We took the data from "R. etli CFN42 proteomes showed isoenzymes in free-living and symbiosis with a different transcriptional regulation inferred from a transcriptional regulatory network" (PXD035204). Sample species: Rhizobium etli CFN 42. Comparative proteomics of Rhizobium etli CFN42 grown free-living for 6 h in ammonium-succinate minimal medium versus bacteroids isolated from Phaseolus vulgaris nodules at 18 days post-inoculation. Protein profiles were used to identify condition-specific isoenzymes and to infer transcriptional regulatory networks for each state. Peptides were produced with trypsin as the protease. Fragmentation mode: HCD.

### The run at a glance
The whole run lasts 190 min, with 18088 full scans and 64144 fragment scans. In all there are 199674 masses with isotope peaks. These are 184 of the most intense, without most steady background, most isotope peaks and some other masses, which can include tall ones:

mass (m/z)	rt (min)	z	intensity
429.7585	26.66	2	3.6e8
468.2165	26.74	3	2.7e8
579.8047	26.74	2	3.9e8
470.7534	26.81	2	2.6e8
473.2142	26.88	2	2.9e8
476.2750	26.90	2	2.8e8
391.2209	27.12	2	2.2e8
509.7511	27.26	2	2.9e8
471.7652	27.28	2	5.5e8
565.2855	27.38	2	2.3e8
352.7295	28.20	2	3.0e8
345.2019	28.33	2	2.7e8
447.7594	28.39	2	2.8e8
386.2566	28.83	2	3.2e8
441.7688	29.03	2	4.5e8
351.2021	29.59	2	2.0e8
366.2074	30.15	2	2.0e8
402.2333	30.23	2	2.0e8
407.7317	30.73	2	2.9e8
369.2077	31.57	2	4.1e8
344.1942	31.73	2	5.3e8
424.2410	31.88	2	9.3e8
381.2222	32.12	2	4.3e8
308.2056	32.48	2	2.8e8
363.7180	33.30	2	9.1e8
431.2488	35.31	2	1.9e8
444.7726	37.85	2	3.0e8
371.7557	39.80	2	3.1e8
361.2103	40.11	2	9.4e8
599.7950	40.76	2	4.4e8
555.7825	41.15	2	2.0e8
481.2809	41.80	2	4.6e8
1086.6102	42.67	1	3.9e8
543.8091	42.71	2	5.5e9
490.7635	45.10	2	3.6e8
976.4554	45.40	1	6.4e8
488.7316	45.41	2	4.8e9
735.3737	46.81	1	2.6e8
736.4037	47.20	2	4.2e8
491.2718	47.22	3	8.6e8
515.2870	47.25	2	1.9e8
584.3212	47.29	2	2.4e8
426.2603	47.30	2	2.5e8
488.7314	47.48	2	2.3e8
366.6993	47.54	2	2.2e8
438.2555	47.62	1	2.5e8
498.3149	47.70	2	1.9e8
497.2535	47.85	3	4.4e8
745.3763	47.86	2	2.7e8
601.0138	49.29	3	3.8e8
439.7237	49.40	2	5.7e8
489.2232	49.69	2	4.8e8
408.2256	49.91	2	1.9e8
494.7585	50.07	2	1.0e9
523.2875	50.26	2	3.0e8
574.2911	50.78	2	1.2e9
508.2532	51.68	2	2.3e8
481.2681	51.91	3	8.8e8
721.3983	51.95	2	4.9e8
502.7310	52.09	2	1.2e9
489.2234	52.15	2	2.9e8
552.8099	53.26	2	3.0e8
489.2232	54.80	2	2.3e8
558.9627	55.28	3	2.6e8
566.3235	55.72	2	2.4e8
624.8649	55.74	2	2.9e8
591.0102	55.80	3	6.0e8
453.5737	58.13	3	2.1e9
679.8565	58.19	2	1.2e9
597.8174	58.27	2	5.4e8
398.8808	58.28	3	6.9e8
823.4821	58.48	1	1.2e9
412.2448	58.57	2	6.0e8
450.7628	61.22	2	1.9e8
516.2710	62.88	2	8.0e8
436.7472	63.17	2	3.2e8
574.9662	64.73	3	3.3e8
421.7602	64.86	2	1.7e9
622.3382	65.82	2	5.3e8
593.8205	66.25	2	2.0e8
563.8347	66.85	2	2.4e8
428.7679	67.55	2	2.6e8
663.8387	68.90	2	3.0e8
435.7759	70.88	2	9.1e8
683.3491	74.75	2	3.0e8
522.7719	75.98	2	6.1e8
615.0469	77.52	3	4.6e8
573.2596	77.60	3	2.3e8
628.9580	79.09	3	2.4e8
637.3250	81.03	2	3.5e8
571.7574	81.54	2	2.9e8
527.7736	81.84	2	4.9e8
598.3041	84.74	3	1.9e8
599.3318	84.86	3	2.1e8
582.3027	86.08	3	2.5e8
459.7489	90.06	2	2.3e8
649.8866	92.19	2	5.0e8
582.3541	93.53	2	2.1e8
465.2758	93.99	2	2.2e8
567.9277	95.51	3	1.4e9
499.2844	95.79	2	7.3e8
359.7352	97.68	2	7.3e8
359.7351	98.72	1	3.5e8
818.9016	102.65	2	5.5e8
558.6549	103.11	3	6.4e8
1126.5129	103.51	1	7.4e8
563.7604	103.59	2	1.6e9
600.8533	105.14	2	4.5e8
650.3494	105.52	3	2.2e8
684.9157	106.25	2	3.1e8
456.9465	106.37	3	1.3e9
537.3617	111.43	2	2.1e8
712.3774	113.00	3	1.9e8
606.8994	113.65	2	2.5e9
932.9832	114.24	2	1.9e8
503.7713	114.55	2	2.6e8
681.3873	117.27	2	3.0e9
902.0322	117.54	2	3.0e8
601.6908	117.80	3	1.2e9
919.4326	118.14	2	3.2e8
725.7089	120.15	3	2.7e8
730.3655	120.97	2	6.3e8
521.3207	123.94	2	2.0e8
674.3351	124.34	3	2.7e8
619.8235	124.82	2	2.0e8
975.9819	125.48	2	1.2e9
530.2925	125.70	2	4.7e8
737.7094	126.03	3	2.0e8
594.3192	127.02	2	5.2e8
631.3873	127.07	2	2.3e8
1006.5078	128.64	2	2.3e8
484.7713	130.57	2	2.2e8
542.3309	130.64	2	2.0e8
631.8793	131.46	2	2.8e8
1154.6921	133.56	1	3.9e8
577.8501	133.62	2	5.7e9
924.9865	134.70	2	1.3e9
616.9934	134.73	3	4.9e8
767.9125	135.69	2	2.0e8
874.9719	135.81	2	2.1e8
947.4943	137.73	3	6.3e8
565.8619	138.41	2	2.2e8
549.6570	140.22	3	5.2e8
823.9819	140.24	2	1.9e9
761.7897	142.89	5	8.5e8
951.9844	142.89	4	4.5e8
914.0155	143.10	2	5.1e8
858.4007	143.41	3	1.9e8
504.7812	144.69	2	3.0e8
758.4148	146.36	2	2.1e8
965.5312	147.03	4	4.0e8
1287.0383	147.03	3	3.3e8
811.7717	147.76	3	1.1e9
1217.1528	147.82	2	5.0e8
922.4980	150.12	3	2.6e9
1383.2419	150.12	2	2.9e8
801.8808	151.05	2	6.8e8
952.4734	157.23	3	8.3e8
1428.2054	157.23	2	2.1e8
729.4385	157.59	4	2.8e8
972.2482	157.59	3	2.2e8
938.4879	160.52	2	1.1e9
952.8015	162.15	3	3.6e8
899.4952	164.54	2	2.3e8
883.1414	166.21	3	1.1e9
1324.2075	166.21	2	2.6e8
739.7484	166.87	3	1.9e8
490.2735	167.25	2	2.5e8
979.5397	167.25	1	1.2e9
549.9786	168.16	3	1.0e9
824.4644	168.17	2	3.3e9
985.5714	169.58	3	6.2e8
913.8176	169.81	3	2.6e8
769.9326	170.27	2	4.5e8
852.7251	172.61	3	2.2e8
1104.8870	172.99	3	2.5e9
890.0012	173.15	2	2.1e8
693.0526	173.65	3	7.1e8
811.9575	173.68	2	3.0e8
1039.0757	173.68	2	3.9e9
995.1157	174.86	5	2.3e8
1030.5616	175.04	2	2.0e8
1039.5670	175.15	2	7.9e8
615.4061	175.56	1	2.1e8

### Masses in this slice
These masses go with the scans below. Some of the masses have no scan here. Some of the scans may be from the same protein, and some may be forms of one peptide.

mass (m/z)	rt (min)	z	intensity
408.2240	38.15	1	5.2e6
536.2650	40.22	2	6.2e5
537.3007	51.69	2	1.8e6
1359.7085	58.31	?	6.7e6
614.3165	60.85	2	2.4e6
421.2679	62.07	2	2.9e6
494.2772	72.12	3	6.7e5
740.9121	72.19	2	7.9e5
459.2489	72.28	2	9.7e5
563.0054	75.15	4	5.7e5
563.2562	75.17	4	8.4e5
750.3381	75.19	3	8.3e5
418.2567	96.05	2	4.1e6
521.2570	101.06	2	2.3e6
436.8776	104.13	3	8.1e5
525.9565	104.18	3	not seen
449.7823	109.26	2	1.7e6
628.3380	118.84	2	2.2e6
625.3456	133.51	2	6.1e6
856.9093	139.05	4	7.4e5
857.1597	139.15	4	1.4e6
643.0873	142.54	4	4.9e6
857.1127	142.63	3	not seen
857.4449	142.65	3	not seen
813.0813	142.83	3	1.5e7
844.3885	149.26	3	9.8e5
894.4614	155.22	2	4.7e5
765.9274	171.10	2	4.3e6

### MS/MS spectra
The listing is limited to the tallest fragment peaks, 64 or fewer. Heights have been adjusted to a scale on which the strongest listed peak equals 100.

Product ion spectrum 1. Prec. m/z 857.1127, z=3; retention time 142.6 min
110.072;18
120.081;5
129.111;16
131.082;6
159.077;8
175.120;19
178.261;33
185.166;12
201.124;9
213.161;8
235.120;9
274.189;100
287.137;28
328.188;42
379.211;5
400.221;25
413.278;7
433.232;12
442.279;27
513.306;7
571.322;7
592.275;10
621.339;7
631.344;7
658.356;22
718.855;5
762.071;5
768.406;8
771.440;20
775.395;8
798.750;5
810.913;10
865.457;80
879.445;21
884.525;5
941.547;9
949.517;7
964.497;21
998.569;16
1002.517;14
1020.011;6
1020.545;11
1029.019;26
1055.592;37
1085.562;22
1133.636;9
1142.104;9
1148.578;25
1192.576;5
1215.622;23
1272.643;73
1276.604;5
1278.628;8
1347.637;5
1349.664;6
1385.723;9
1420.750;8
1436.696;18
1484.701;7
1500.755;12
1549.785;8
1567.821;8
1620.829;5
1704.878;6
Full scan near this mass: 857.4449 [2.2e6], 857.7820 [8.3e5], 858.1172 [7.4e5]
Suggested sequence: SAQLLEGLHAISAEFHPHIEDVR
Match probability: 99%
Protein: Diaminobutyrate--pyruvate aminotransferase protein (argD2, Q2K8S2)
Identified fragments:
110.07 imm H
120.08 imm F
131.08 a2
159.08 b2
175.12 y1
201.12 int. IS
235.12 int. HP
274.19 y2
287.14 b3
379.21 int. GLHA
400.22 b4
433.23 y7(2+)
513.31 b5
592.28 int. PHIED
631.34 y5
718.86 y12(2+)
768.41 y6
775.40 y13(2+)
810.91 y14(2+)
865.46 y7
879.45 y15(2+)
949.52 b9
964.50 y17(2+)
1002.52 y8
1020.01 y18-H2O(2+)
1020.55 b10
1029.02 y18(2+)
1085.56 y19(2+)
1133.64 b11
1142.10 y20(2+)
1148.58 b21(2+)
1278.63 y10
1349.66 y11
1420.75 b14
1436.70 y12
1549.79 y13
1567.82 b15
1620.83 y14
1704.88 b16
Probably co-isolated: VLDIGC(cam)GGGLLSEPVAR (2+, m/z 856.96): b2 213.16, b3 328.19, y4 442.28, y5 571.32, y6 658.36, y7 771.44, y8 884.53, y9 941.55, y10 998.57, y11 1055.59, y12 1215.62, y13 1272.64, y14 1385.72, y15 1500.76

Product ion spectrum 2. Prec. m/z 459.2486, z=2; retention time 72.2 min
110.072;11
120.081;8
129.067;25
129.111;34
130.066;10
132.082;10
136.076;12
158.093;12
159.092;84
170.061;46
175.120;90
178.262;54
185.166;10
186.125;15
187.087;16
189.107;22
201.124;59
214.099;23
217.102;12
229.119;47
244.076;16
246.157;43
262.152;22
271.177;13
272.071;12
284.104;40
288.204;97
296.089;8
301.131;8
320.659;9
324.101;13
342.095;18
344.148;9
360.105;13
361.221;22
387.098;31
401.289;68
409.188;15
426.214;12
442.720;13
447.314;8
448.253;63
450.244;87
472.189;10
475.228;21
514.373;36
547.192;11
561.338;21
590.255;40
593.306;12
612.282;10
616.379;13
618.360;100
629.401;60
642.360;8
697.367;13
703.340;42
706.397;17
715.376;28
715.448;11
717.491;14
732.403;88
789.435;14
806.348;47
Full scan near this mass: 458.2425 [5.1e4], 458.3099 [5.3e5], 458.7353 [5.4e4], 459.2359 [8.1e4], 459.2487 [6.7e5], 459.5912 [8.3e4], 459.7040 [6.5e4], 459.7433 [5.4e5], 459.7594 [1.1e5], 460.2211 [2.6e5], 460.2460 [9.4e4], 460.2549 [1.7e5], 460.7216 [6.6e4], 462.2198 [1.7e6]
Suggested sequence: QC(cam)DILLR
Match probability: 99%
Protein: 2-oxoadipate dioxygenase/decarboxylase (RHE_CH04053, Q2K2Y9)
Identified fragments:
158.09 y1-NH3
175.12 y1
271.18 y2-NH3
272.07 b2-NH3
288.20 y2
387.10 b3-NH3
401.29 y3
450.24 precursor-H2O(2+)
514.37 y4
612.28 b5-H2O
629.40 y5
789.44 y6
Probably co-isolated: WNGLSVSR (2+, m/z 459.75): y2 262.15, b2 301.13, y3 361.22, y4 448.25, y5 561.34, y6 618.36, y7 732.40

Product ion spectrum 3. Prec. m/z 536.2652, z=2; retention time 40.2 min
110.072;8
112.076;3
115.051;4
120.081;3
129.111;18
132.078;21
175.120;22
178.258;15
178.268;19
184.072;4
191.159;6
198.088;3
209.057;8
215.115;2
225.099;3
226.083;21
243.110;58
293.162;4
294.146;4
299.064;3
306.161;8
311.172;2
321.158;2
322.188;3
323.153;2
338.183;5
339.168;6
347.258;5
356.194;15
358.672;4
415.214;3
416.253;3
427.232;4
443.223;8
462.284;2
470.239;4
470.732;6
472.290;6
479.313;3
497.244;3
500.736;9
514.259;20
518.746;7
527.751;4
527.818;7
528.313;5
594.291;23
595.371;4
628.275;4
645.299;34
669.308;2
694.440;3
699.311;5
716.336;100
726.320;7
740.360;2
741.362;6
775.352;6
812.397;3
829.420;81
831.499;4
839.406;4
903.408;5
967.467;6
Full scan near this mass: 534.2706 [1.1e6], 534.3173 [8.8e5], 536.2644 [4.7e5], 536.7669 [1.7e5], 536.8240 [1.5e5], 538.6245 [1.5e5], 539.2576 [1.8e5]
Suggested sequence: NQIAMAHMR
Match probability: 99%
Protein: RNA polymerase sigma factor (rpoH2, Q2K316)
Identified fragments:
110.07 imm H
175.12 y1
215.12 a2
225.10 b2-H2O
226.08 b2-NH3
243.11 b2
306.16 y2
323.15 y5(2+)
338.18 b3-H2O
339.17 b3-NH3
356.19 b3
358.67 y6(2+)
415.21 y7(2+)
427.23 b4
443.22 y3
470.73 y8-NH3(2+)
514.26 y4
527.75 precursor-NH3(2+)
628.28 y5-NH3
645.30 y5
699.31 y6-NH3
716.34 y6
812.40 y7-NH3
829.42 y7

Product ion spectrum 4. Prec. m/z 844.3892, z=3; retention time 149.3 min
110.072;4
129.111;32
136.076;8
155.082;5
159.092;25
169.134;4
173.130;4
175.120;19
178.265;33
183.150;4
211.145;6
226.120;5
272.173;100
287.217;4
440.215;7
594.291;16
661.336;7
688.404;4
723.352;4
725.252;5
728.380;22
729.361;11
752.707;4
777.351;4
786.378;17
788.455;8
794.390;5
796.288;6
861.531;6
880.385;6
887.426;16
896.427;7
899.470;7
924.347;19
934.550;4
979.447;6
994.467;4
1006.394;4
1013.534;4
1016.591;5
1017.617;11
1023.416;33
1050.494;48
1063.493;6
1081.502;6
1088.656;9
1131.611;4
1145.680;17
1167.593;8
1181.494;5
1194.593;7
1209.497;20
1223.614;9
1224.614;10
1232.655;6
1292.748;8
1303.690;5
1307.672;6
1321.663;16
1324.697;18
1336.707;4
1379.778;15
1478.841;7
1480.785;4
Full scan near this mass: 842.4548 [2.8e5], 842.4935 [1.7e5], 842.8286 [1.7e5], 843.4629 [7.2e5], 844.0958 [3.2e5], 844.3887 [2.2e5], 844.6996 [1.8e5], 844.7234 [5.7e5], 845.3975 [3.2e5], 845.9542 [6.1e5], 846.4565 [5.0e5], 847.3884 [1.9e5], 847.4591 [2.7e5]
Suggested sequence: GDDNAHDAQVWPGPGGLDPMLDPR via the M+1 peak
Match probability: 90%
Protein: Probable oligopeptide ABC transporter, substrate-binding protein (RHE_PF00234, Q2JZ62)
Identified fragments:
110.07 imm H
155.08 int. PG
159.09 imm W
175.12 y1
272.17 y2
440.22 int. PGGLD
661.34 y13(2+)
725.25 b7
728.38 y6
796.29 b8
924.35 b9
1006.39 b10-NH3
1023.42 b10
1167.59 y11
1209.50 b11
1224.61 y12
1321.66 y13

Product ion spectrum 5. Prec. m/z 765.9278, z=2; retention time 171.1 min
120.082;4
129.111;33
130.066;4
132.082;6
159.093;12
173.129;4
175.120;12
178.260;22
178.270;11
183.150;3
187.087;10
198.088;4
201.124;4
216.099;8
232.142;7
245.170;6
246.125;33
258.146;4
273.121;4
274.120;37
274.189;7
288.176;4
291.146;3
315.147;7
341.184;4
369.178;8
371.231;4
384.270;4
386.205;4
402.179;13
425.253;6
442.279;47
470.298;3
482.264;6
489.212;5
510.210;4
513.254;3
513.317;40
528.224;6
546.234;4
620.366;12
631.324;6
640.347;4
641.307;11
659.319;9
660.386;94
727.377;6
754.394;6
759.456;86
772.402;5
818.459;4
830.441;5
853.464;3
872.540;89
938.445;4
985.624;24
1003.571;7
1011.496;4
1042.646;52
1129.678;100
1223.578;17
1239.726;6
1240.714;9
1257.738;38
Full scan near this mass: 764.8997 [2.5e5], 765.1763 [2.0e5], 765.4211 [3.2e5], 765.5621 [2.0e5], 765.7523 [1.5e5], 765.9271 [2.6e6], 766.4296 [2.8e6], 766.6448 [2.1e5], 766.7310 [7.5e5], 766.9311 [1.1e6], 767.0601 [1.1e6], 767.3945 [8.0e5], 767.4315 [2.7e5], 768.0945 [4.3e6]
Suggested sequence: SWQSGLLVFAPIGR
Match probability: 99%
Protein: Diaminobutyrate--pyruvate aminotransferase protein (argD2, Q2K8S2)
Identified fragments:
120.08 imm F
159.09 imm W
175.12 y1
198.09 int. QS-H2O
216.10 int. QS
232.14 y2
246.13 a2
258.15 int. SGL
273.12 int. QSG
274.12 b2
315.15 int. WQ
371.23 int. SGLL
386.21 int. QSGL
402.18 b3
425.25 y4-NH3
442.28 y4
489.21 b4
513.32 y5
528.22 b5-H2O
546.23 b5
620.37 y12-H2O(2+)
631.32 a6
641.31 b6-H2O
659.32 b6
660.39 y6
754.39 b7-H2O
759.46 y7
772.40 b7
853.46 b8-H2O
872.54 y8
985.62 y9
1042.65 y10
1129.68 y11
1239.73 y12-H2O
1240.71 y12-NH3
1257.74 y12

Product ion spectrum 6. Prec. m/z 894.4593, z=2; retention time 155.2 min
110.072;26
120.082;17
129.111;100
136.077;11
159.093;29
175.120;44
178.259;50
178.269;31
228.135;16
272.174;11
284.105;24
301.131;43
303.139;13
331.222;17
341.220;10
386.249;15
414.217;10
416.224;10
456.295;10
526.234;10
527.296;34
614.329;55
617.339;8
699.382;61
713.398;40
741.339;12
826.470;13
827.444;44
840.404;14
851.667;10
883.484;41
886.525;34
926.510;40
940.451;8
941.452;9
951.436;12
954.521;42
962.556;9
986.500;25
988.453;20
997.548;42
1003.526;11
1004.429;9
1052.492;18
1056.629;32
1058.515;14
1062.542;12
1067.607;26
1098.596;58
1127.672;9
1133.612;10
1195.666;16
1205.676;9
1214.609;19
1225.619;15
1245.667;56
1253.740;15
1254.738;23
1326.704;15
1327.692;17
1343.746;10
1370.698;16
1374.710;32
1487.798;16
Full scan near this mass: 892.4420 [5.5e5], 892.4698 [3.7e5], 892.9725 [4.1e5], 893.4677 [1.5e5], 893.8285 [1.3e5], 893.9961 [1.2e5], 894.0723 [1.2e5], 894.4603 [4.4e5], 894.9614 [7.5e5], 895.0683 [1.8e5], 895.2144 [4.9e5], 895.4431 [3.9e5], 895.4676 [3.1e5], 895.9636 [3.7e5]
Suggested sequence: WNLEFTAVQPNLAER
Match probability: 99%
Protein: Probable oligopeptide ABC transporter, substrate-binding protein (RHE_PF00234, Q2JZ62)
Identified fragments:
120.08 imm F
159.09 imm W
175.12 y1
284.11 b2-NH3
301.13 b2
414.22 b3
526.23 b4-NH3
614.33 y11-H2O(2+)
699.38 y6
827.44 y7
926.51 y8
997.55 y9
1098.60 y10
1245.67 y11
1374.71 y12
1487.80 y13
Probably co-isolated: LGYGAMQLAGPGVFGPPR (2+, m/z 894.47): y2 272.17, y9 883.48, y10 954.52, y11 1067.61, y12 1195.67, y13 1326.70

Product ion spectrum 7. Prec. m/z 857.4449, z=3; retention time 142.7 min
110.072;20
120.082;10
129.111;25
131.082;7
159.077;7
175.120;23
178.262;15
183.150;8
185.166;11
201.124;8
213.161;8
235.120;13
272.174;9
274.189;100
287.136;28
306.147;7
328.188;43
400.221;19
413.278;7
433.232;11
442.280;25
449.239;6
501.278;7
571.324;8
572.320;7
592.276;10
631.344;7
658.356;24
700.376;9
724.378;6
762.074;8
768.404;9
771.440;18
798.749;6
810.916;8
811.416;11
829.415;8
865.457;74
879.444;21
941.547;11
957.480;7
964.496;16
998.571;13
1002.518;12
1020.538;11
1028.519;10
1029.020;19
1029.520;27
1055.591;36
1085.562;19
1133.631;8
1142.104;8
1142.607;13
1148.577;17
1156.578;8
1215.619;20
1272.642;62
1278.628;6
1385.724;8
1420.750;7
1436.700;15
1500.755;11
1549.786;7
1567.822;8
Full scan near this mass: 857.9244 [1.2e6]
Suggested sequence: SAQLLEGLHAISAEFHPHIEDVR via the M+1 peak
Match probability: 99%
Protein: Diaminobutyrate--pyruvate aminotransferase protein (argD2, Q2K8S2)
Identified fragments:
110.07 imm H
120.08 imm F
131.08 a2
159.08 b2
175.12 y1
201.12 int. IS
235.12 int. HP
274.19 y2
287.14 b3
400.22 b4
433.23 y7(2+)
592.28 int. PHIED
631.34 y5
768.40 y6
810.92 y14(2+)
811.42 y14(2+) M+1
865.46 y7
879.44 y15(2+)
964.50 y17(2+)
1002.52 y8
1029.02 y18(2+)
1029.52 y18(2+) M+1
1085.56 y19(2+)
1133.63 b11
1142.10 y20(2+)
1142.61 y20(2+) M+1
1148.58 b21(2+)
1278.63 y10
1420.75 b14
1436.70 y12
1549.79 y13
1567.82 b15

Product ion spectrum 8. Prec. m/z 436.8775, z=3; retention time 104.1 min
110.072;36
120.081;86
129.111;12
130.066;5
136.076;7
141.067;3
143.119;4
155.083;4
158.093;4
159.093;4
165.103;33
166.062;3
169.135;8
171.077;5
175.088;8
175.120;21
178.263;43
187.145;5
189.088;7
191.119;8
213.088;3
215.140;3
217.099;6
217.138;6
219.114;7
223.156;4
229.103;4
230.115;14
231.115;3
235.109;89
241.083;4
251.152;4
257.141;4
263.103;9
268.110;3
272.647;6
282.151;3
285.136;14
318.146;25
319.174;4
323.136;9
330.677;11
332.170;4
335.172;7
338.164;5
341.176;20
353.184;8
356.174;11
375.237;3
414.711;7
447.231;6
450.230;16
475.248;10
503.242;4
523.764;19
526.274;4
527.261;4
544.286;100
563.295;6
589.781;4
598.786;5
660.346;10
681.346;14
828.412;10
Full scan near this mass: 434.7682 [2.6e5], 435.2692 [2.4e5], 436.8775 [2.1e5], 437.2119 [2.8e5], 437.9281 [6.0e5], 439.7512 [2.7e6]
Suggested sequence: DFFAFHPQGSR
Match probability: 99%
Protein: Probable oligopeptide ABC transporter, substrate-binding protein (RHE_PF00234, Q2JZ62)
Identified fragments:
110.07 imm H
120.08 imm F
158.09 y1-NH3
175.12 y1
191.12 int. FA-CO
219.11 int. FA
235.11 a2
257.14 int. FH-CO
263.10 b2
272.65 y5(2+)
285.14 int. FH
319.17 y3
332.17 y6-H2O(2+)
341.18 y6(2+)
356.17 int. AFH
414.71 y7(2+)
447.23 y4
450.23 y8(2+)
503.24 int. FAFH
523.76 y9(2+)
526.27 y5-H2O
527.26 y5-NH3
544.29 y5
681.35 y6
828.41 y7

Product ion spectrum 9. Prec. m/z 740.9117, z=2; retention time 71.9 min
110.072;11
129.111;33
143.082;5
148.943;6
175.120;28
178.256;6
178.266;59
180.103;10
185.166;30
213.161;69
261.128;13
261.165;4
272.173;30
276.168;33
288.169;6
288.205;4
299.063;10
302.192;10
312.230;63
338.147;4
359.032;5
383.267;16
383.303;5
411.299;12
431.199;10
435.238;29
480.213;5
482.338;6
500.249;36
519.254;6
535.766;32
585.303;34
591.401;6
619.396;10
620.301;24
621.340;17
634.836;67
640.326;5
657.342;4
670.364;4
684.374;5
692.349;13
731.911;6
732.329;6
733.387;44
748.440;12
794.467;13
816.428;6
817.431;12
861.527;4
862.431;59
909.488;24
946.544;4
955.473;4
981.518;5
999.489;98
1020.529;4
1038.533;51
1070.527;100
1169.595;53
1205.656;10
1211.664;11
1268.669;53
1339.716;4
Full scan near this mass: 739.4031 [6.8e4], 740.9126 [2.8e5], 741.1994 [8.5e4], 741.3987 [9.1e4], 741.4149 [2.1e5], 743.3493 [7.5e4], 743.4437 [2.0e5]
Suggested sequence: LVVVAHELTNETR
Match probability: 99%
Protein: Probable transcriptional regulator protein, LacI family (RHE_CH01213, Q2KAW8)
Identified fragments:
110.07 imm H
175.12 y1
185.17 a2
213.16 b2
276.17 y2
312.23 b3
338.15 int. AHE
383.30 a4
411.30 b4
482.34 b5
500.25 y8(2+)
519.25 y4
535.77 y9(2+)
585.30 y10(2+)
591.40 a6
619.40 b6
620.30 y5
634.84 y11(2+)
684.37 y12(2+)
731.91 precursor-H2O(2+)
733.39 y6
748.44 b7
861.53 b8
862.43 y7
999.49 y8
1070.53 y9
1169.60 y10
1205.66 b11
1268.67 y11

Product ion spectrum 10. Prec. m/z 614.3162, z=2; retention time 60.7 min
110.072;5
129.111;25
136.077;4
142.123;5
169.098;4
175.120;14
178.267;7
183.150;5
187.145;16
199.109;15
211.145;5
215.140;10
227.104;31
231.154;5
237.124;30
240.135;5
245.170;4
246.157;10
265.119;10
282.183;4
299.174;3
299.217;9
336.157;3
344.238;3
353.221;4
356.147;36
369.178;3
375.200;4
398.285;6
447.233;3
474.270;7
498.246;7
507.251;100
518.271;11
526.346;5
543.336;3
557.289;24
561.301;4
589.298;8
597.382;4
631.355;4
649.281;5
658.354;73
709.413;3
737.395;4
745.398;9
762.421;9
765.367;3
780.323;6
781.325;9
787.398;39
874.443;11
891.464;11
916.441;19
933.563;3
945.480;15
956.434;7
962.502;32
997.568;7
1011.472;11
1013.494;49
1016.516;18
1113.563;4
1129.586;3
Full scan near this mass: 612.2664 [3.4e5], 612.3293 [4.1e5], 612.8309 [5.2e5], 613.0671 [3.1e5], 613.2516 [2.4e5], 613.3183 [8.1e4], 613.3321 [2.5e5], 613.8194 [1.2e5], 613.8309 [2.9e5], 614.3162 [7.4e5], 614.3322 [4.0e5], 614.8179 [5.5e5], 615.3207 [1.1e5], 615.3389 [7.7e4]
Suggested sequence: LTPEEPSVEAR
Match probability: 99%
Protein: Bacterial type II secretion system protein (RHE_PE00157, Q2K0F0)
Identified fragments:
175.12 y1
187.15 a2
199.11 int. TP
215.14 b2
227.10 int. PE
246.16 y2
356.15 int. PEE
375.20 y3
474.27 y4
498.25 y9-H2O(2+)
507.25 y9(2+)
561.30 y5
658.35 y6
787.40 y7
916.44 y8
1013.49 y9

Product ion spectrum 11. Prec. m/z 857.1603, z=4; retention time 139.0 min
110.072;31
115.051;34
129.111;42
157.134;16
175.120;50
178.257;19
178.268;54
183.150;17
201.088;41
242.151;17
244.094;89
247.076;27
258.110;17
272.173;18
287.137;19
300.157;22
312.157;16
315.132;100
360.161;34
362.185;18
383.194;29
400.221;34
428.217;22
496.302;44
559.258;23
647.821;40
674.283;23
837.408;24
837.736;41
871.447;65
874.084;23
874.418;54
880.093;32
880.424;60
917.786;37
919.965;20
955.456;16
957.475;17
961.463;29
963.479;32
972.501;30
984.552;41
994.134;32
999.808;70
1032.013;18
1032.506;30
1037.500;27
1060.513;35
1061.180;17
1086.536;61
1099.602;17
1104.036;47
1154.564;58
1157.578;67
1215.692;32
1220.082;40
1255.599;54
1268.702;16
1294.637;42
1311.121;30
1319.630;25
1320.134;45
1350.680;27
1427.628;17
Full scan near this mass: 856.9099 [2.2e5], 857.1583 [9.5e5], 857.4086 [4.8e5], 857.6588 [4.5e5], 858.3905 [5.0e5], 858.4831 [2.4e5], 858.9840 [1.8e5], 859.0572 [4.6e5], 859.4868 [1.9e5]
Suggested sequence: GGEALDMIQAMTSGHSGSLSTVHANTPYDALHR via the M+1 peak
Match probability: 99%
Protein: Bacterial type II secretion system protein (RHE_PE00157, Q2K0F0)
Identified fragments:
110.07 imm H
115.05 b2
175.12 y1
201.09 int. EA
242.15 int. IQ
244.09 b3
247.08 int. DM
258.11 int. GEA
287.14 a4
300.16 int. ALD
315.13 b4
360.16 int. LDM
400.22 a5
428.22 b5
496.30 y4
647.82 y11(2+)
674.28 b7
837.41 y24(3+)
837.74 y24(3+) M+1
871.45 y7
880.09 y25(3+)
880.42 y25(3+) M+1
917.79 y26(3+)
919.97 y17(2+)
961.46 y27(3+)
963.48 y18(2+)
972.50 y8
999.81 y28(3+)
1032.01 y19(2+)
1032.51 y19(2+) M+1
1037.50 y29(3+)
1060.51 y20(2+)
1061.18 y30(3+)
1086.54 y9
1104.04 y21(2+)
1154.56 y22(2+)
1157.58 y10
1220.08 y23(2+)
1255.60 y24(2+)
1294.64 y11
1311.12 y25-NH3(2+)
1319.63 y25(2+)
1320.13 y25(2+) M+1

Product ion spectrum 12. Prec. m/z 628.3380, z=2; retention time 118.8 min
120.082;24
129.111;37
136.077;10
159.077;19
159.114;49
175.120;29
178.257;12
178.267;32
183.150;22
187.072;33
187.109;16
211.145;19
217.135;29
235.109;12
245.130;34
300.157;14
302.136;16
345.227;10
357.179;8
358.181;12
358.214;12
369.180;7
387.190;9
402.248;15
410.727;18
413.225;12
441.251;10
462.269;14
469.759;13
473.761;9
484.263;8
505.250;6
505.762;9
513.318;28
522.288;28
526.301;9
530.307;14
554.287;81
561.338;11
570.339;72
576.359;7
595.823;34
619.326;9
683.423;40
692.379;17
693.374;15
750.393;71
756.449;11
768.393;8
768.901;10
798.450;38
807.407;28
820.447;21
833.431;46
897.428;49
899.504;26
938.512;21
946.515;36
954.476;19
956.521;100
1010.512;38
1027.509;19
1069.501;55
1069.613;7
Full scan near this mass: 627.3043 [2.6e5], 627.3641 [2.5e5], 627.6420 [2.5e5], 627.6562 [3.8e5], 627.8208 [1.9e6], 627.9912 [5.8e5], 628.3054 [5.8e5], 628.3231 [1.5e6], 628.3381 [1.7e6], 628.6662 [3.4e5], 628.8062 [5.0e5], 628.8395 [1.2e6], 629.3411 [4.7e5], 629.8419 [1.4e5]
Suggested sequence: DALGTDLGPAGLR
Match probability: 99%
Protein: Hydrogenobyrinate a,c-diamide synthase (cobB, Q2K7C6)
Identified fragments:
159.08 a2
175.12 y1
187.07 b2
300.16 b3
345.23 y3
357.18 b4
387.19 int. LGTD
441.25 y9-H2O(2+)
469.76 y10-H2O(2+)
513.32 y5
526.30 y11-H2O(2+)
570.34 y6
683.42 y7
798.45 y8
899.50 y9
938.51 y10-H2O
956.52 y10
1069.61 y11
Probably co-isolated: FPLM(ox)GYQGGLR (2+, m/z 627.82): b2 245.13, b3 358.21, y4 402.25, b4 505.25, y5 530.31, y6 693.37, y7 750.39, y8 897.43, y9 1010.51

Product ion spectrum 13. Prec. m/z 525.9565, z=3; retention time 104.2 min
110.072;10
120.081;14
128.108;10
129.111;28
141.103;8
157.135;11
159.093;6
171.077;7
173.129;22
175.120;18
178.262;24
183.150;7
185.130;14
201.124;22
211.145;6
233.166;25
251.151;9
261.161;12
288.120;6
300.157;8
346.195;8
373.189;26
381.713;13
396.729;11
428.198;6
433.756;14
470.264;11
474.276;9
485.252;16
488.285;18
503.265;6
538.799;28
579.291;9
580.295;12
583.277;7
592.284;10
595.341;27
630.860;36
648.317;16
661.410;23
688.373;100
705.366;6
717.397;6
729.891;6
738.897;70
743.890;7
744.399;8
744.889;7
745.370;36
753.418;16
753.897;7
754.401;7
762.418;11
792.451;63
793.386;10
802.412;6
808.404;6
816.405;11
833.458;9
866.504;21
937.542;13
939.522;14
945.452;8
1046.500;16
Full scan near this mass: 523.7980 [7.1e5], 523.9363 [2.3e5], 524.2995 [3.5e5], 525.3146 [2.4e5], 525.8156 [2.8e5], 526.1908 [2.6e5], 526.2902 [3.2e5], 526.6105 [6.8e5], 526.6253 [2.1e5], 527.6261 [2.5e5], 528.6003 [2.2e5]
Suggested sequence: VTDAIEVLGYRPSR
Match probability: 99%
Protein: Probable transcriptional regulator protein, LacI family (RHE_PC00041, Q2K188)
Identified fragments:
173.13 a2
175.12 y1
201.12 b2
288.12 int. TDA
300.16 int. DAI
474.28 y8(2+)
538.80 y9(2+)
595.34 y10(2+)
630.86 y11(2+)
688.37 y12(2+)
729.89 y13-H2O(2+)
738.90 y13(2+)
Probably co-isolated: APILHTEAPYYFR (3+, m/z 526.61): y3 485.25, y4 648.32, y5 745.37, b7 762.42, y6 816.41, b8 833.46, y7 945.45, y8 1046.50

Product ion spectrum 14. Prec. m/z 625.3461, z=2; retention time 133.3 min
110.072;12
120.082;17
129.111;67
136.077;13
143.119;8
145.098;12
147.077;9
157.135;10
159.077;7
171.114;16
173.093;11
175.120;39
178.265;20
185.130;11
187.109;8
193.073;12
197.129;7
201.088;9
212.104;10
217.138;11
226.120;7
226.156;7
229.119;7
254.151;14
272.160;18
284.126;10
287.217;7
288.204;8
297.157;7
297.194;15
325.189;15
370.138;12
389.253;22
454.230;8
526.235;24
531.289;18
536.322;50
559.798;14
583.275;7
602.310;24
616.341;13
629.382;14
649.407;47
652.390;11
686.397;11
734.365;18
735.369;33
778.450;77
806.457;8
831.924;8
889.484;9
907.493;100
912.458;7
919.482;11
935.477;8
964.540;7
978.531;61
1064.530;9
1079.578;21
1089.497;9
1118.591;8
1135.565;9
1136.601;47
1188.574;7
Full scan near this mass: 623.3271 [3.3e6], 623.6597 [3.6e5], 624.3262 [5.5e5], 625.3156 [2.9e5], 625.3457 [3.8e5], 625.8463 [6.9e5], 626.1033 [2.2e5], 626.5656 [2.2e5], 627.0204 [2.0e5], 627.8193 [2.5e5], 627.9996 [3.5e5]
Suggested sequence: LGTAEELFTIR
Match probability: 99%
Protein: 2-oxoadipate dioxygenase/decarboxylase (RHE_CH04053, Q2K2Y9)
Identified fragments:
120.08 imm F
143.12 a2
145.10 int. TA-CO
159.08 int. GT
171.11 b2
173.09 int. TA
175.12 y1
201.09 int. AE
254.15 b3-H2O
272.16 b3
288.20 y2
325.19 b4-H2O
389.25 y3
454.23 b5-H2O
531.29 y9-H2O(2+)
536.32 y4
559.80 y10-H2O(2+)
583.28 b6-H2O
616.34 precursor-H2O(2+)
649.41 y5
778.45 y6
889.48 y7-H2O
907.49 y7
978.53 y8
1079.58 y9
1118.59 y10-H2O
1136.60 y10

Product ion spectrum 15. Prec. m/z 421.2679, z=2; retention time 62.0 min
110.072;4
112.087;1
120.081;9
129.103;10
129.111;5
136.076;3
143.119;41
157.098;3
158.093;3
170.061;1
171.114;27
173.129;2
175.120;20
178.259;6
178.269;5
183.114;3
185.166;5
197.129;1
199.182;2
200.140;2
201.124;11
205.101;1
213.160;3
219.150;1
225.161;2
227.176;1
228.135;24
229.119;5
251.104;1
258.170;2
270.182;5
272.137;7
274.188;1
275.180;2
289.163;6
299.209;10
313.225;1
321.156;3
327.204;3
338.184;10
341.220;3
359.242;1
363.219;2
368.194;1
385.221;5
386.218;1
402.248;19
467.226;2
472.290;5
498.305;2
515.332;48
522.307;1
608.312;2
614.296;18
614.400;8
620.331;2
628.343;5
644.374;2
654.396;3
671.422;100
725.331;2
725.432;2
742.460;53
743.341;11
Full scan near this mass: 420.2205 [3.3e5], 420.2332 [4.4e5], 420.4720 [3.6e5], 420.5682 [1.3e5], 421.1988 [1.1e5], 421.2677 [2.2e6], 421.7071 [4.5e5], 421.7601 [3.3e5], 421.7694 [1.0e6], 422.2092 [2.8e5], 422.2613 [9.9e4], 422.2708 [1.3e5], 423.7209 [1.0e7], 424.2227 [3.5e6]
Suggested sequence: VAGVILNR
Match probability: 99%
Protein: Hydrogenobyrinate a,c-diamide synthase (cobB, Q2K7C6)
Identified fragments:
112.09 imm R-NH3
129.10 int. GV-CO
143.12 a2
157.10 int. GV
158.09 y1-NH3
171.11 b2
175.12 y1
185.17 int. VI-CO
199.18 int. IL-CO
200.14 a3
213.16 int. VI
227.18 int. IL
228.14 b3
258.17 y4(2+)
270.18 int. GVI
272.14 y2-NH3
289.16 y2
299.21 a4
327.20 b4
341.22 int. ILN
363.22 y7-NH3(2+)
385.22 y3-NH3
402.25 y3
498.31 y4-NH3
515.33 y4
614.40 y5
654.40 y6-NH3
671.42 y6
725.43 y7-NH3
742.46 y7

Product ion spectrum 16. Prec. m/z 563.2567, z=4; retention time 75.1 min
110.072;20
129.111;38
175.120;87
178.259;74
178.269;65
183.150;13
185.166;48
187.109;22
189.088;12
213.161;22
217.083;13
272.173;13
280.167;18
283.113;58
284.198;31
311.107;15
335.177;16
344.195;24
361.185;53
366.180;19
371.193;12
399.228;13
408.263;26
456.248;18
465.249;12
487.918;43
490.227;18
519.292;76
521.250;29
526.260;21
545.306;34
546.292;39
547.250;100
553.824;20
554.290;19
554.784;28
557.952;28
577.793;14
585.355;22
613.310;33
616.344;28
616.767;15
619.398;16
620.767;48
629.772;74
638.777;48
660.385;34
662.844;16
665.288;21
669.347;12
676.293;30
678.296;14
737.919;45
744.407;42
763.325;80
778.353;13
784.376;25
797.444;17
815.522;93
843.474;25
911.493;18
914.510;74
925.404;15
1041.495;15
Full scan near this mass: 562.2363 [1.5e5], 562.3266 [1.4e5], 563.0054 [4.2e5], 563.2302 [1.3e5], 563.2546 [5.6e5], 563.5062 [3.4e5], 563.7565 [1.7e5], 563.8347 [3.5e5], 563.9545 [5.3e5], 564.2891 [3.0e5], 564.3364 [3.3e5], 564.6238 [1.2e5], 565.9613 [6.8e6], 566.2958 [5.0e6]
Suggested sequence: AMTAHEFHYSTPISEGEGER via the M+1 peak
Match probability: 90%
Protein: Hydrogenobyrinate a,c-diamide synthase (cobB, Q2K7C6)
Identified fragments:
110.07 imm H
175.12 y1
361.19 y3
399.23 int. STPI
490.23 y4
547.25 y5
629.77 b11-H2O(2+)
638.78 b11(2+)
676.29 y6
678.30 b12-H2O(2+)
763.33 y7
778.35 b14-H2O(2+)
925.40 b8

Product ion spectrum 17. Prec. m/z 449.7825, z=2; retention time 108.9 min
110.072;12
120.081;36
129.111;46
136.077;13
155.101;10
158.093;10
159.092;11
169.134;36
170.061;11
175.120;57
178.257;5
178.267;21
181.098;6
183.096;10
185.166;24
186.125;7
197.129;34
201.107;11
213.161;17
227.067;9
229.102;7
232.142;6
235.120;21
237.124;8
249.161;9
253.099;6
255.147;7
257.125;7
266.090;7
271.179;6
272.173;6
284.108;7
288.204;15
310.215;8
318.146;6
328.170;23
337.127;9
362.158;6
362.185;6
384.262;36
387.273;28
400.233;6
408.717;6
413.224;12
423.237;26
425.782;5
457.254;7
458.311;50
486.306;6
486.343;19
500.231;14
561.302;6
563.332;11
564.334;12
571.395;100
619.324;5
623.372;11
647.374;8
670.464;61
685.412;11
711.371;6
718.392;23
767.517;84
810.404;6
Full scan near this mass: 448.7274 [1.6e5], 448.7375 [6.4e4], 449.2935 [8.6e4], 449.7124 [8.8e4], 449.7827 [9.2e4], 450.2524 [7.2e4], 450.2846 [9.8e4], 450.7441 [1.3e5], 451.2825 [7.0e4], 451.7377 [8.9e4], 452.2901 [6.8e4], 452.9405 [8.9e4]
Suggested sequence: MPVIAVIR
Match probability: 99%
Protein: Hydrogenobyrinate a,c-diamide synthase (cobB, Q2K7C6)
Identified fragments:
158.09 y1-NH3
169.13 int. PV-CO
175.12 y1
185.17 int. VI-CO
197.13 int. PV
201.11 a2
213.16 int. VI
229.10 b2
271.18 y2-NH3
288.20 y2
310.22 int. PVI
328.17 b3
384.26 y7(2+)
387.27 y3
458.31 y4
571.40 y5
670.46 y6
767.52 y7

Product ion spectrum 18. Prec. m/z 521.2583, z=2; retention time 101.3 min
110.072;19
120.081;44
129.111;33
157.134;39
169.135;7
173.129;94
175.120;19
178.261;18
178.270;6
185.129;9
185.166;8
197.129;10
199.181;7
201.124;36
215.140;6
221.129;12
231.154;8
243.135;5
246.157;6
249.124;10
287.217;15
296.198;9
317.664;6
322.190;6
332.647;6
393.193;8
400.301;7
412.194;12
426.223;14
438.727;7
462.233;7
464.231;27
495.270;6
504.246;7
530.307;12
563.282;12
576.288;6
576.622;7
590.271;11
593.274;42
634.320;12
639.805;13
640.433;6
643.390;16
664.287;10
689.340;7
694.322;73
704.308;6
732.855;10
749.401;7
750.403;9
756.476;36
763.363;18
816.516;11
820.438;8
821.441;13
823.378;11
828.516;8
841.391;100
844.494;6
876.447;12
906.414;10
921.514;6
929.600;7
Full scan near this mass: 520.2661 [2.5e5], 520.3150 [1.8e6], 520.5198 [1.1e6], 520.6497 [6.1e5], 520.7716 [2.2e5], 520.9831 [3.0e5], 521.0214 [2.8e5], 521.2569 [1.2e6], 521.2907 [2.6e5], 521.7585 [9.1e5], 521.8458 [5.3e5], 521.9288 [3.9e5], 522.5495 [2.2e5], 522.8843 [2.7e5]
Suggested sequence: SLFTEAMSR
Match probability: 99%
Protein: 2-oxoadipate dioxygenase/decarboxylase (RHE_CH04053, Q2K2Y9)
Identified fragments:
120.08 imm F
173.13 a2
175.12 y1
201.12 b2
221.13 int. FT-CO
249.12 int. FT
393.19 y3
412.19 y7-H2O(2+)
464.23 y4
593.27 y5
694.32 y6
823.38 y7-H2O
841.39 y7

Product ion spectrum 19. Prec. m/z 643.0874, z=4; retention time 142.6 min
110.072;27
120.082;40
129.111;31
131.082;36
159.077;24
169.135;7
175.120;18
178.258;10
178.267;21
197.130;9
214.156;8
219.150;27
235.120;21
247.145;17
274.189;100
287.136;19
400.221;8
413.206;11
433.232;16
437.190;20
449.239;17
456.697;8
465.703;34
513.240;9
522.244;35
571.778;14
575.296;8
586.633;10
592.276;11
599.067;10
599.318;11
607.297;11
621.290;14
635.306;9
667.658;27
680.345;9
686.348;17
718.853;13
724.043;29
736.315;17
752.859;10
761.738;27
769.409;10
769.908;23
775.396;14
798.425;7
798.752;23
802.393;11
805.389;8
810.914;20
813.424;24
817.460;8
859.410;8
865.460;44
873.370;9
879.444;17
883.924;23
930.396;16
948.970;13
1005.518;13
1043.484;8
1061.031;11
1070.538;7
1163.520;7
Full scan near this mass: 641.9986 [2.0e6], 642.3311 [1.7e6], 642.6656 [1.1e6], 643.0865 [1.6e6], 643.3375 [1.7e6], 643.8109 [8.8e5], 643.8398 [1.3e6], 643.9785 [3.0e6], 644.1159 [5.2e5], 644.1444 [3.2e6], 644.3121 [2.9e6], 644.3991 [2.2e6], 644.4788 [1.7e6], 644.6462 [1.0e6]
Same neutral mass as scan 1, in a different charge state and at about the same time. The peaks in common include that scan's y1, y2, y7, y7(2+), y12(2+), y13(2+), y14(2+) and y15(2+).
Suggested sequence: SAQLLEGLHAISAEFHPHIEDVR
Match probability: 99%
Protein: Diaminobutyrate--pyruvate aminotransferase protein (argD2, Q2K8S2)
Identified fragments:
110.07 imm H
120.08 imm F
131.08 a2
159.08 b2
175.12 y1
235.12 int. HP
274.19 y2
287.14 b3
400.22 b4
433.23 y7(2+)
575.30 y9(2+)
586.63 y15(3+)
592.28 int. PHIED
686.35 y18(3+)
718.85 y12(2+)
724.04 y19(3+)
761.74 y20(3+)
775.40 y13(2+)
802.39 y14-NH3(2+)
810.91 y14(2+)
865.46 y7
879.44 y15(2+)

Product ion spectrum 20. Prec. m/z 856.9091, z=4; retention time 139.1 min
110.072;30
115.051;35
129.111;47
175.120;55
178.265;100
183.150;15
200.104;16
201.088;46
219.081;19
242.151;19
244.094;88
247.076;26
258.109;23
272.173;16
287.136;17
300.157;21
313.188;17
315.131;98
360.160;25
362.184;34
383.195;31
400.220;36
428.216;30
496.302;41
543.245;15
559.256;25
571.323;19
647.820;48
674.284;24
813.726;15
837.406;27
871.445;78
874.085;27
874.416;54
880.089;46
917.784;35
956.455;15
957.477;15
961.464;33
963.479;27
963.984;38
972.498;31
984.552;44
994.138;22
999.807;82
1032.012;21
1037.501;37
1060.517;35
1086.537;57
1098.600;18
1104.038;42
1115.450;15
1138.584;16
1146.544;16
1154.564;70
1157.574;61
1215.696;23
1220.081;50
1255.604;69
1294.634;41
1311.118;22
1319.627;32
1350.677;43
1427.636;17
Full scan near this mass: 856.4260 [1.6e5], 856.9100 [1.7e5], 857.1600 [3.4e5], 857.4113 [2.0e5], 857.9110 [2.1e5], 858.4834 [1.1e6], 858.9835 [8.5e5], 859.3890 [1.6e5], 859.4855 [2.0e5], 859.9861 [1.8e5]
Suggested sequence: GGEALDMIQAMTSGHSGSLSTVHANTPYDALHR
Match probability: 99%
Protein: Bacterial type II secretion system protein (RHE_PE00157, Q2K0F0)
Identified fragments:
110.07 imm H
115.05 b2
175.12 y1
200.10 int. QA
201.09 int. EA
219.08 int. DM-CO
242.15 int. IQ
244.09 b3
247.08 int. DM
258.11 int. GEA
287.14 a4
300.16 int. ALD
313.19 int. IQA
315.13 b4
360.16 int. LDM
400.22 a5
428.22 b5
496.30 y4
543.25 b6
647.82 y11(2+)
674.28 b7
813.73 y23(3+)
837.41 y24(3+)
871.45 y7
880.09 y25(3+)
917.78 y26(3+)
961.46 y27(3+)
963.48 y18(2+)
963.98 y18(2+) M+1
972.50 y8
999.81 y28(3+)
1032.01 y19(2+)
1037.50 y29(3+)
1060.52 y20(2+)
1086.54 y9
1104.04 y21(2+)
1154.56 y22(2+)
1157.57 y10
1220.08 y23(2+)
1255.60 y24(2+)
1294.63 y11
1311.12 y25-NH3(2+)
1319.63 y25(2+)

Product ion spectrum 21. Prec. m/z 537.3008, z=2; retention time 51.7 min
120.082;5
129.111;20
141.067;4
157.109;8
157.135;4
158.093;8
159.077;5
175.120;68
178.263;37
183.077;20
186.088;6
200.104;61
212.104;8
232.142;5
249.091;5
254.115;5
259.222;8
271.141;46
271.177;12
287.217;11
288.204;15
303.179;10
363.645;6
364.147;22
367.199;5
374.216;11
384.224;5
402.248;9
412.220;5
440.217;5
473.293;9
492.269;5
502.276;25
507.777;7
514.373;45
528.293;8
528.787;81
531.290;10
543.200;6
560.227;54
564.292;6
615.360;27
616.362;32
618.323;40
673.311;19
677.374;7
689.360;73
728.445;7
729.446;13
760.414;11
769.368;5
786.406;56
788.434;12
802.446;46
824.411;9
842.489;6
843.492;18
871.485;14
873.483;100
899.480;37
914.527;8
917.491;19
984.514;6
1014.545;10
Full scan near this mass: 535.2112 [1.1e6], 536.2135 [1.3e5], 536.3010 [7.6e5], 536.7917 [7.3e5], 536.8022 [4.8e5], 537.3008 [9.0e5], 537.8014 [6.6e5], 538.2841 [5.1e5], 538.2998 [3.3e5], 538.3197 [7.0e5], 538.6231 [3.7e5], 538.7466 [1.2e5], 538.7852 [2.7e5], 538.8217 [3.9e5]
Compared with scan 2, this peptide measures about 156.10 Da heavier. Shared peaks include that scan's y1, y2 and y4.
Suggested sequence: RQC(cam)DILLR
Match probability: 99%
Protein: 2-oxoadipate dioxygenase/decarboxylase (RHE_CH04053, Q2K2Y9)
Identified fragments:
157.11 y1-H2O
158.09 y1-NH3
175.12 y1
271.18 y2-NH3
288.20 y2
514.37 y4
528.29 precursor-H2O(2+)
528.79 precursor-NH3(2+)
543.20 b4-NH3
560.23 b4
673.31 b5
769.37 b6-NH3
871.49 a7
899.48 b7
917.49 y7
Probably co-isolated: AQALASEVAGR (2+, m/z 536.79): b2 200.10, y2 232.14, b3 271.14, y3 303.18, b4 384.22, y4 402.25, y5 531.29, y6 618.32, y7 689.36, y8 802.45, y9 873.48

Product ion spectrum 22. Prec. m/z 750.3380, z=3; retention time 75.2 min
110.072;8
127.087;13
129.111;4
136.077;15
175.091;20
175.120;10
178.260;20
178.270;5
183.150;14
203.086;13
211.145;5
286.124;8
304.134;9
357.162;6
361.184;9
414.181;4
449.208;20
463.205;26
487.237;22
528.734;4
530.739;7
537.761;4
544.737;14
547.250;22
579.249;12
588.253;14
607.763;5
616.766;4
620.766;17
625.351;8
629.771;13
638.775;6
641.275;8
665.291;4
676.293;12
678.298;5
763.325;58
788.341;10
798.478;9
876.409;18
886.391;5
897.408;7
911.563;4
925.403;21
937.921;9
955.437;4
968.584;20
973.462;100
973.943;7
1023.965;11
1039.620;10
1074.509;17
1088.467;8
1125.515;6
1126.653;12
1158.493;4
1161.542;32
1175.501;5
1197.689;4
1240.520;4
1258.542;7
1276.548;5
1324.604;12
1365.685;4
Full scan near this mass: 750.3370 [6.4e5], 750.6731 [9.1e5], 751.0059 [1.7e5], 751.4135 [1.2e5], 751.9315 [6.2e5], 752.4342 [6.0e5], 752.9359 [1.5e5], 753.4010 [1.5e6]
Suggested sequence: AMTAHEFHYSTPISEGEGER
Match probability: 99%
Protein: Hydrogenobyrinate a,c-diamide synthase (cobB, Q2K7C6)
Identified fragments:
110.07 imm H
136.08 imm Y
175.09 a2
175.12 y1
183.15 int. PI-CO
203.09 b2
211.15 int. PI
286.12 b3-H2O
304.13 b3
357.16 b4-H2O
361.18 y3
414.18 int. HEF
449.21 int. YSTP
463.21 b8(2+)
487.24 y9(2+)
537.76 y10(2+)
544.74 b9(2+)
547.25 y5
579.25 b10-H2O(2+)
588.25 b10(2+)
629.77 b11-H2O(2+)
638.78 b11(2+)
641.28 b6
676.29 y6
678.30 b12-H2O(2+)
763.33 y7
788.34 b7
876.41 y8
897.41 a8
925.40 b8
937.92 y16(2+)
973.46 y9
1023.97 y18(2+)
1074.51 y10
1088.47 b9
1161.54 y11
1175.50 b10
1258.54 b11-H2O
1276.55 b11
1324.60 y12

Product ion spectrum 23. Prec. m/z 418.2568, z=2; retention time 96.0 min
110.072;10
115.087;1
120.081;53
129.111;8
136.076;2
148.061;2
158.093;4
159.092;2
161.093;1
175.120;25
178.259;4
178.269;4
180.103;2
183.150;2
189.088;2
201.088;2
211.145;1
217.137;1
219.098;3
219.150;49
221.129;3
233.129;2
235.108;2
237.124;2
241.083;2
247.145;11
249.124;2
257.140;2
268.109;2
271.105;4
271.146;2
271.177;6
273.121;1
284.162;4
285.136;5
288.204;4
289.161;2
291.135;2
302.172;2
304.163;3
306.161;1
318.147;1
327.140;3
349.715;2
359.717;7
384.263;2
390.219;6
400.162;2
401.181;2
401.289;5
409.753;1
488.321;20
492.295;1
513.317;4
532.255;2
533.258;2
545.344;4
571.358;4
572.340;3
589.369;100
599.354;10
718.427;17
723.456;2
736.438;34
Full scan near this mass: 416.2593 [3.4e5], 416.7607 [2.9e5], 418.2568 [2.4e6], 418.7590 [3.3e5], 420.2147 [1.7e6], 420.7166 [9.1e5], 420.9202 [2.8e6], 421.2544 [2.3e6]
Suggested sequence: VFTSLLR
Match probability: 99%
Protein: 2-oxoadipate dioxygenase/decarboxylase (RHE_CH04053, Q2K2Y9)
Identified fragments:
120.08 imm F
158.09 y1-NH3
161.09 int. TS-CO
175.12 y1
189.09 int. TS
219.15 a2
221.13 int. FT-CO
247.15 b2
249.12 int. FT
271.18 y2-NH3
284.16 int. TSL-H2O
288.20 y2
302.17 int. TSL
359.72 y6-H2O(2+)
384.26 y3-NH3
401.29 y3
488.32 y4
571.36 y5-H2O
572.34 y5-NH3
589.37 y5
718.43 y6-H2O
736.44 y6

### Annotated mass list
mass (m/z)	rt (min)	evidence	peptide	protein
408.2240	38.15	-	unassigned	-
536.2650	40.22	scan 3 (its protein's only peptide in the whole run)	NQIAMAHMR	rpoH2 (rests on one peptide)
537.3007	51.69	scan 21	RQC(cam)DILLR	2-oxoadipate dioxygenase/decarboxylase (Q2K2Y9)
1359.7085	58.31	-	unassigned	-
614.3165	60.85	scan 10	LTPEEPSVEAR	Bacterial type II secretion system protein (Q2K0F0)
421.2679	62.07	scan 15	VAGVILNR	cobB
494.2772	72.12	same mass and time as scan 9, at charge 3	LVVVAHELTNETR	Probable transcriptional regulator protein, LacI family (Q2KAW8)
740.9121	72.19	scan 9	LVVVAHELTNETR	Probable transcriptional regulator protein, LacI family (Q2KAW8)
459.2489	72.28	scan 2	QC(cam)DILLR	2-oxoadipate dioxygenase/decarboxylase (Q2K2Y9)
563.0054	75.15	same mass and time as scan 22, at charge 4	AMTAHEFHYSTPISEGEGER	cobB
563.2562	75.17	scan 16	AMTAHEFHYSTPISEGEGER via the M+1 peak	cobB
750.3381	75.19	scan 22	AMTAHEFHYSTPISEGEGER	cobB
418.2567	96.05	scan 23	VFTSLLR	2-oxoadipate dioxygenase/decarboxylase (Q2K2Y9)
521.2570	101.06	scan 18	SLFTEAMSR	2-oxoadipate dioxygenase/decarboxylase (Q2K2Y9)
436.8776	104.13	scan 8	DFFAFHPQGSR	Probable oligopeptide ABC transporter, substrate-binding protein (Q2JZ62)
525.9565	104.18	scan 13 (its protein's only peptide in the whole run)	VTDAIEVLGYRPSR	Probable transcriptional regulator protein, LacI family (Q2K188) (rests on one peptide)
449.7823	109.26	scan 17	MPVIAVIR	cobB
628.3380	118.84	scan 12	DALGTDLGPAGLR	cobB
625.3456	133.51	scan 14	LGTAEELFTIR	2-oxoadipate dioxygenase/decarboxylase (Q2K2Y9)
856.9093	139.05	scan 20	GGEALDMIQAMTSGHSGSLSTVHANTPYDALHR	Bacterial type II secretion system protein (Q2K0F0)
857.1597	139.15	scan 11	GGEALDMIQAMTSGHSGSLSTVHANTPYDALHR via the M+1 peak	Bacterial type II secretion system protein (Q2K0F0)
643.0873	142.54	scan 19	SAQLLEGLHAISAEFHPHIEDVR	argD2
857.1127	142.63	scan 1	SAQLLEGLHAISAEFHPHIEDVR	argD2
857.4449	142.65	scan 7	SAQLLEGLHAISAEFHPHIEDVR via the M+1 peak	argD2
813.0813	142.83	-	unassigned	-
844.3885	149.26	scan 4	GDDNAHDAQVWPGPGGLDPMLDPR via the M+1 peak	Probable oligopeptide ABC transporter, substrate-binding protein (Q2JZ62)
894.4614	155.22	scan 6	WNLEFTAVQPNLAER	Probable oligopeptide ABC transporter, substrate-binding protein (Q2JZ62)
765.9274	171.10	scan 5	SWQSGLLVFAPIGR	argD2

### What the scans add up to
- Scans 1, 5, 7 and 19: 2 peptides of Diaminobutyrate--pyruvate aminotransferase protein (argD2, Q2K8S2). These scans cover residues 346-368 and 391-404 of its 444 residues.
- Scans 2, 14, 18, 21 and 23: 5 peptides of 2-oxoadipate dioxygenase/decarboxylase (RHE_CH04053, Q2K2Y9). These scans cover residues 13-21, 74-84, 127-133 and 257-264 of its 470 residues.
- Scans 4, 6 and 8: 3 peptides of Probable oligopeptide ABC transporter, substrate-binding protein (RHE_PF00234, Q2JZ62). These scans cover residues 102-116 and 507-541 of its 645 residues.
- Scans 10, 11 and 20: 2 peptides of Bacterial type II secretion system protein (RHE_PE00157, Q2K0F0). These scans cover residues 138-148 and 291-323 of its 438 residues.
- Scans 12, 15, 16, 17 and 22: 4 peptides of Hydrogenobyrinate a,c-diamide synthase (cobB, Q2K7C6). These scans cover residues 142-149, 168-175, 379-398 and 404-416 of its 435 residues.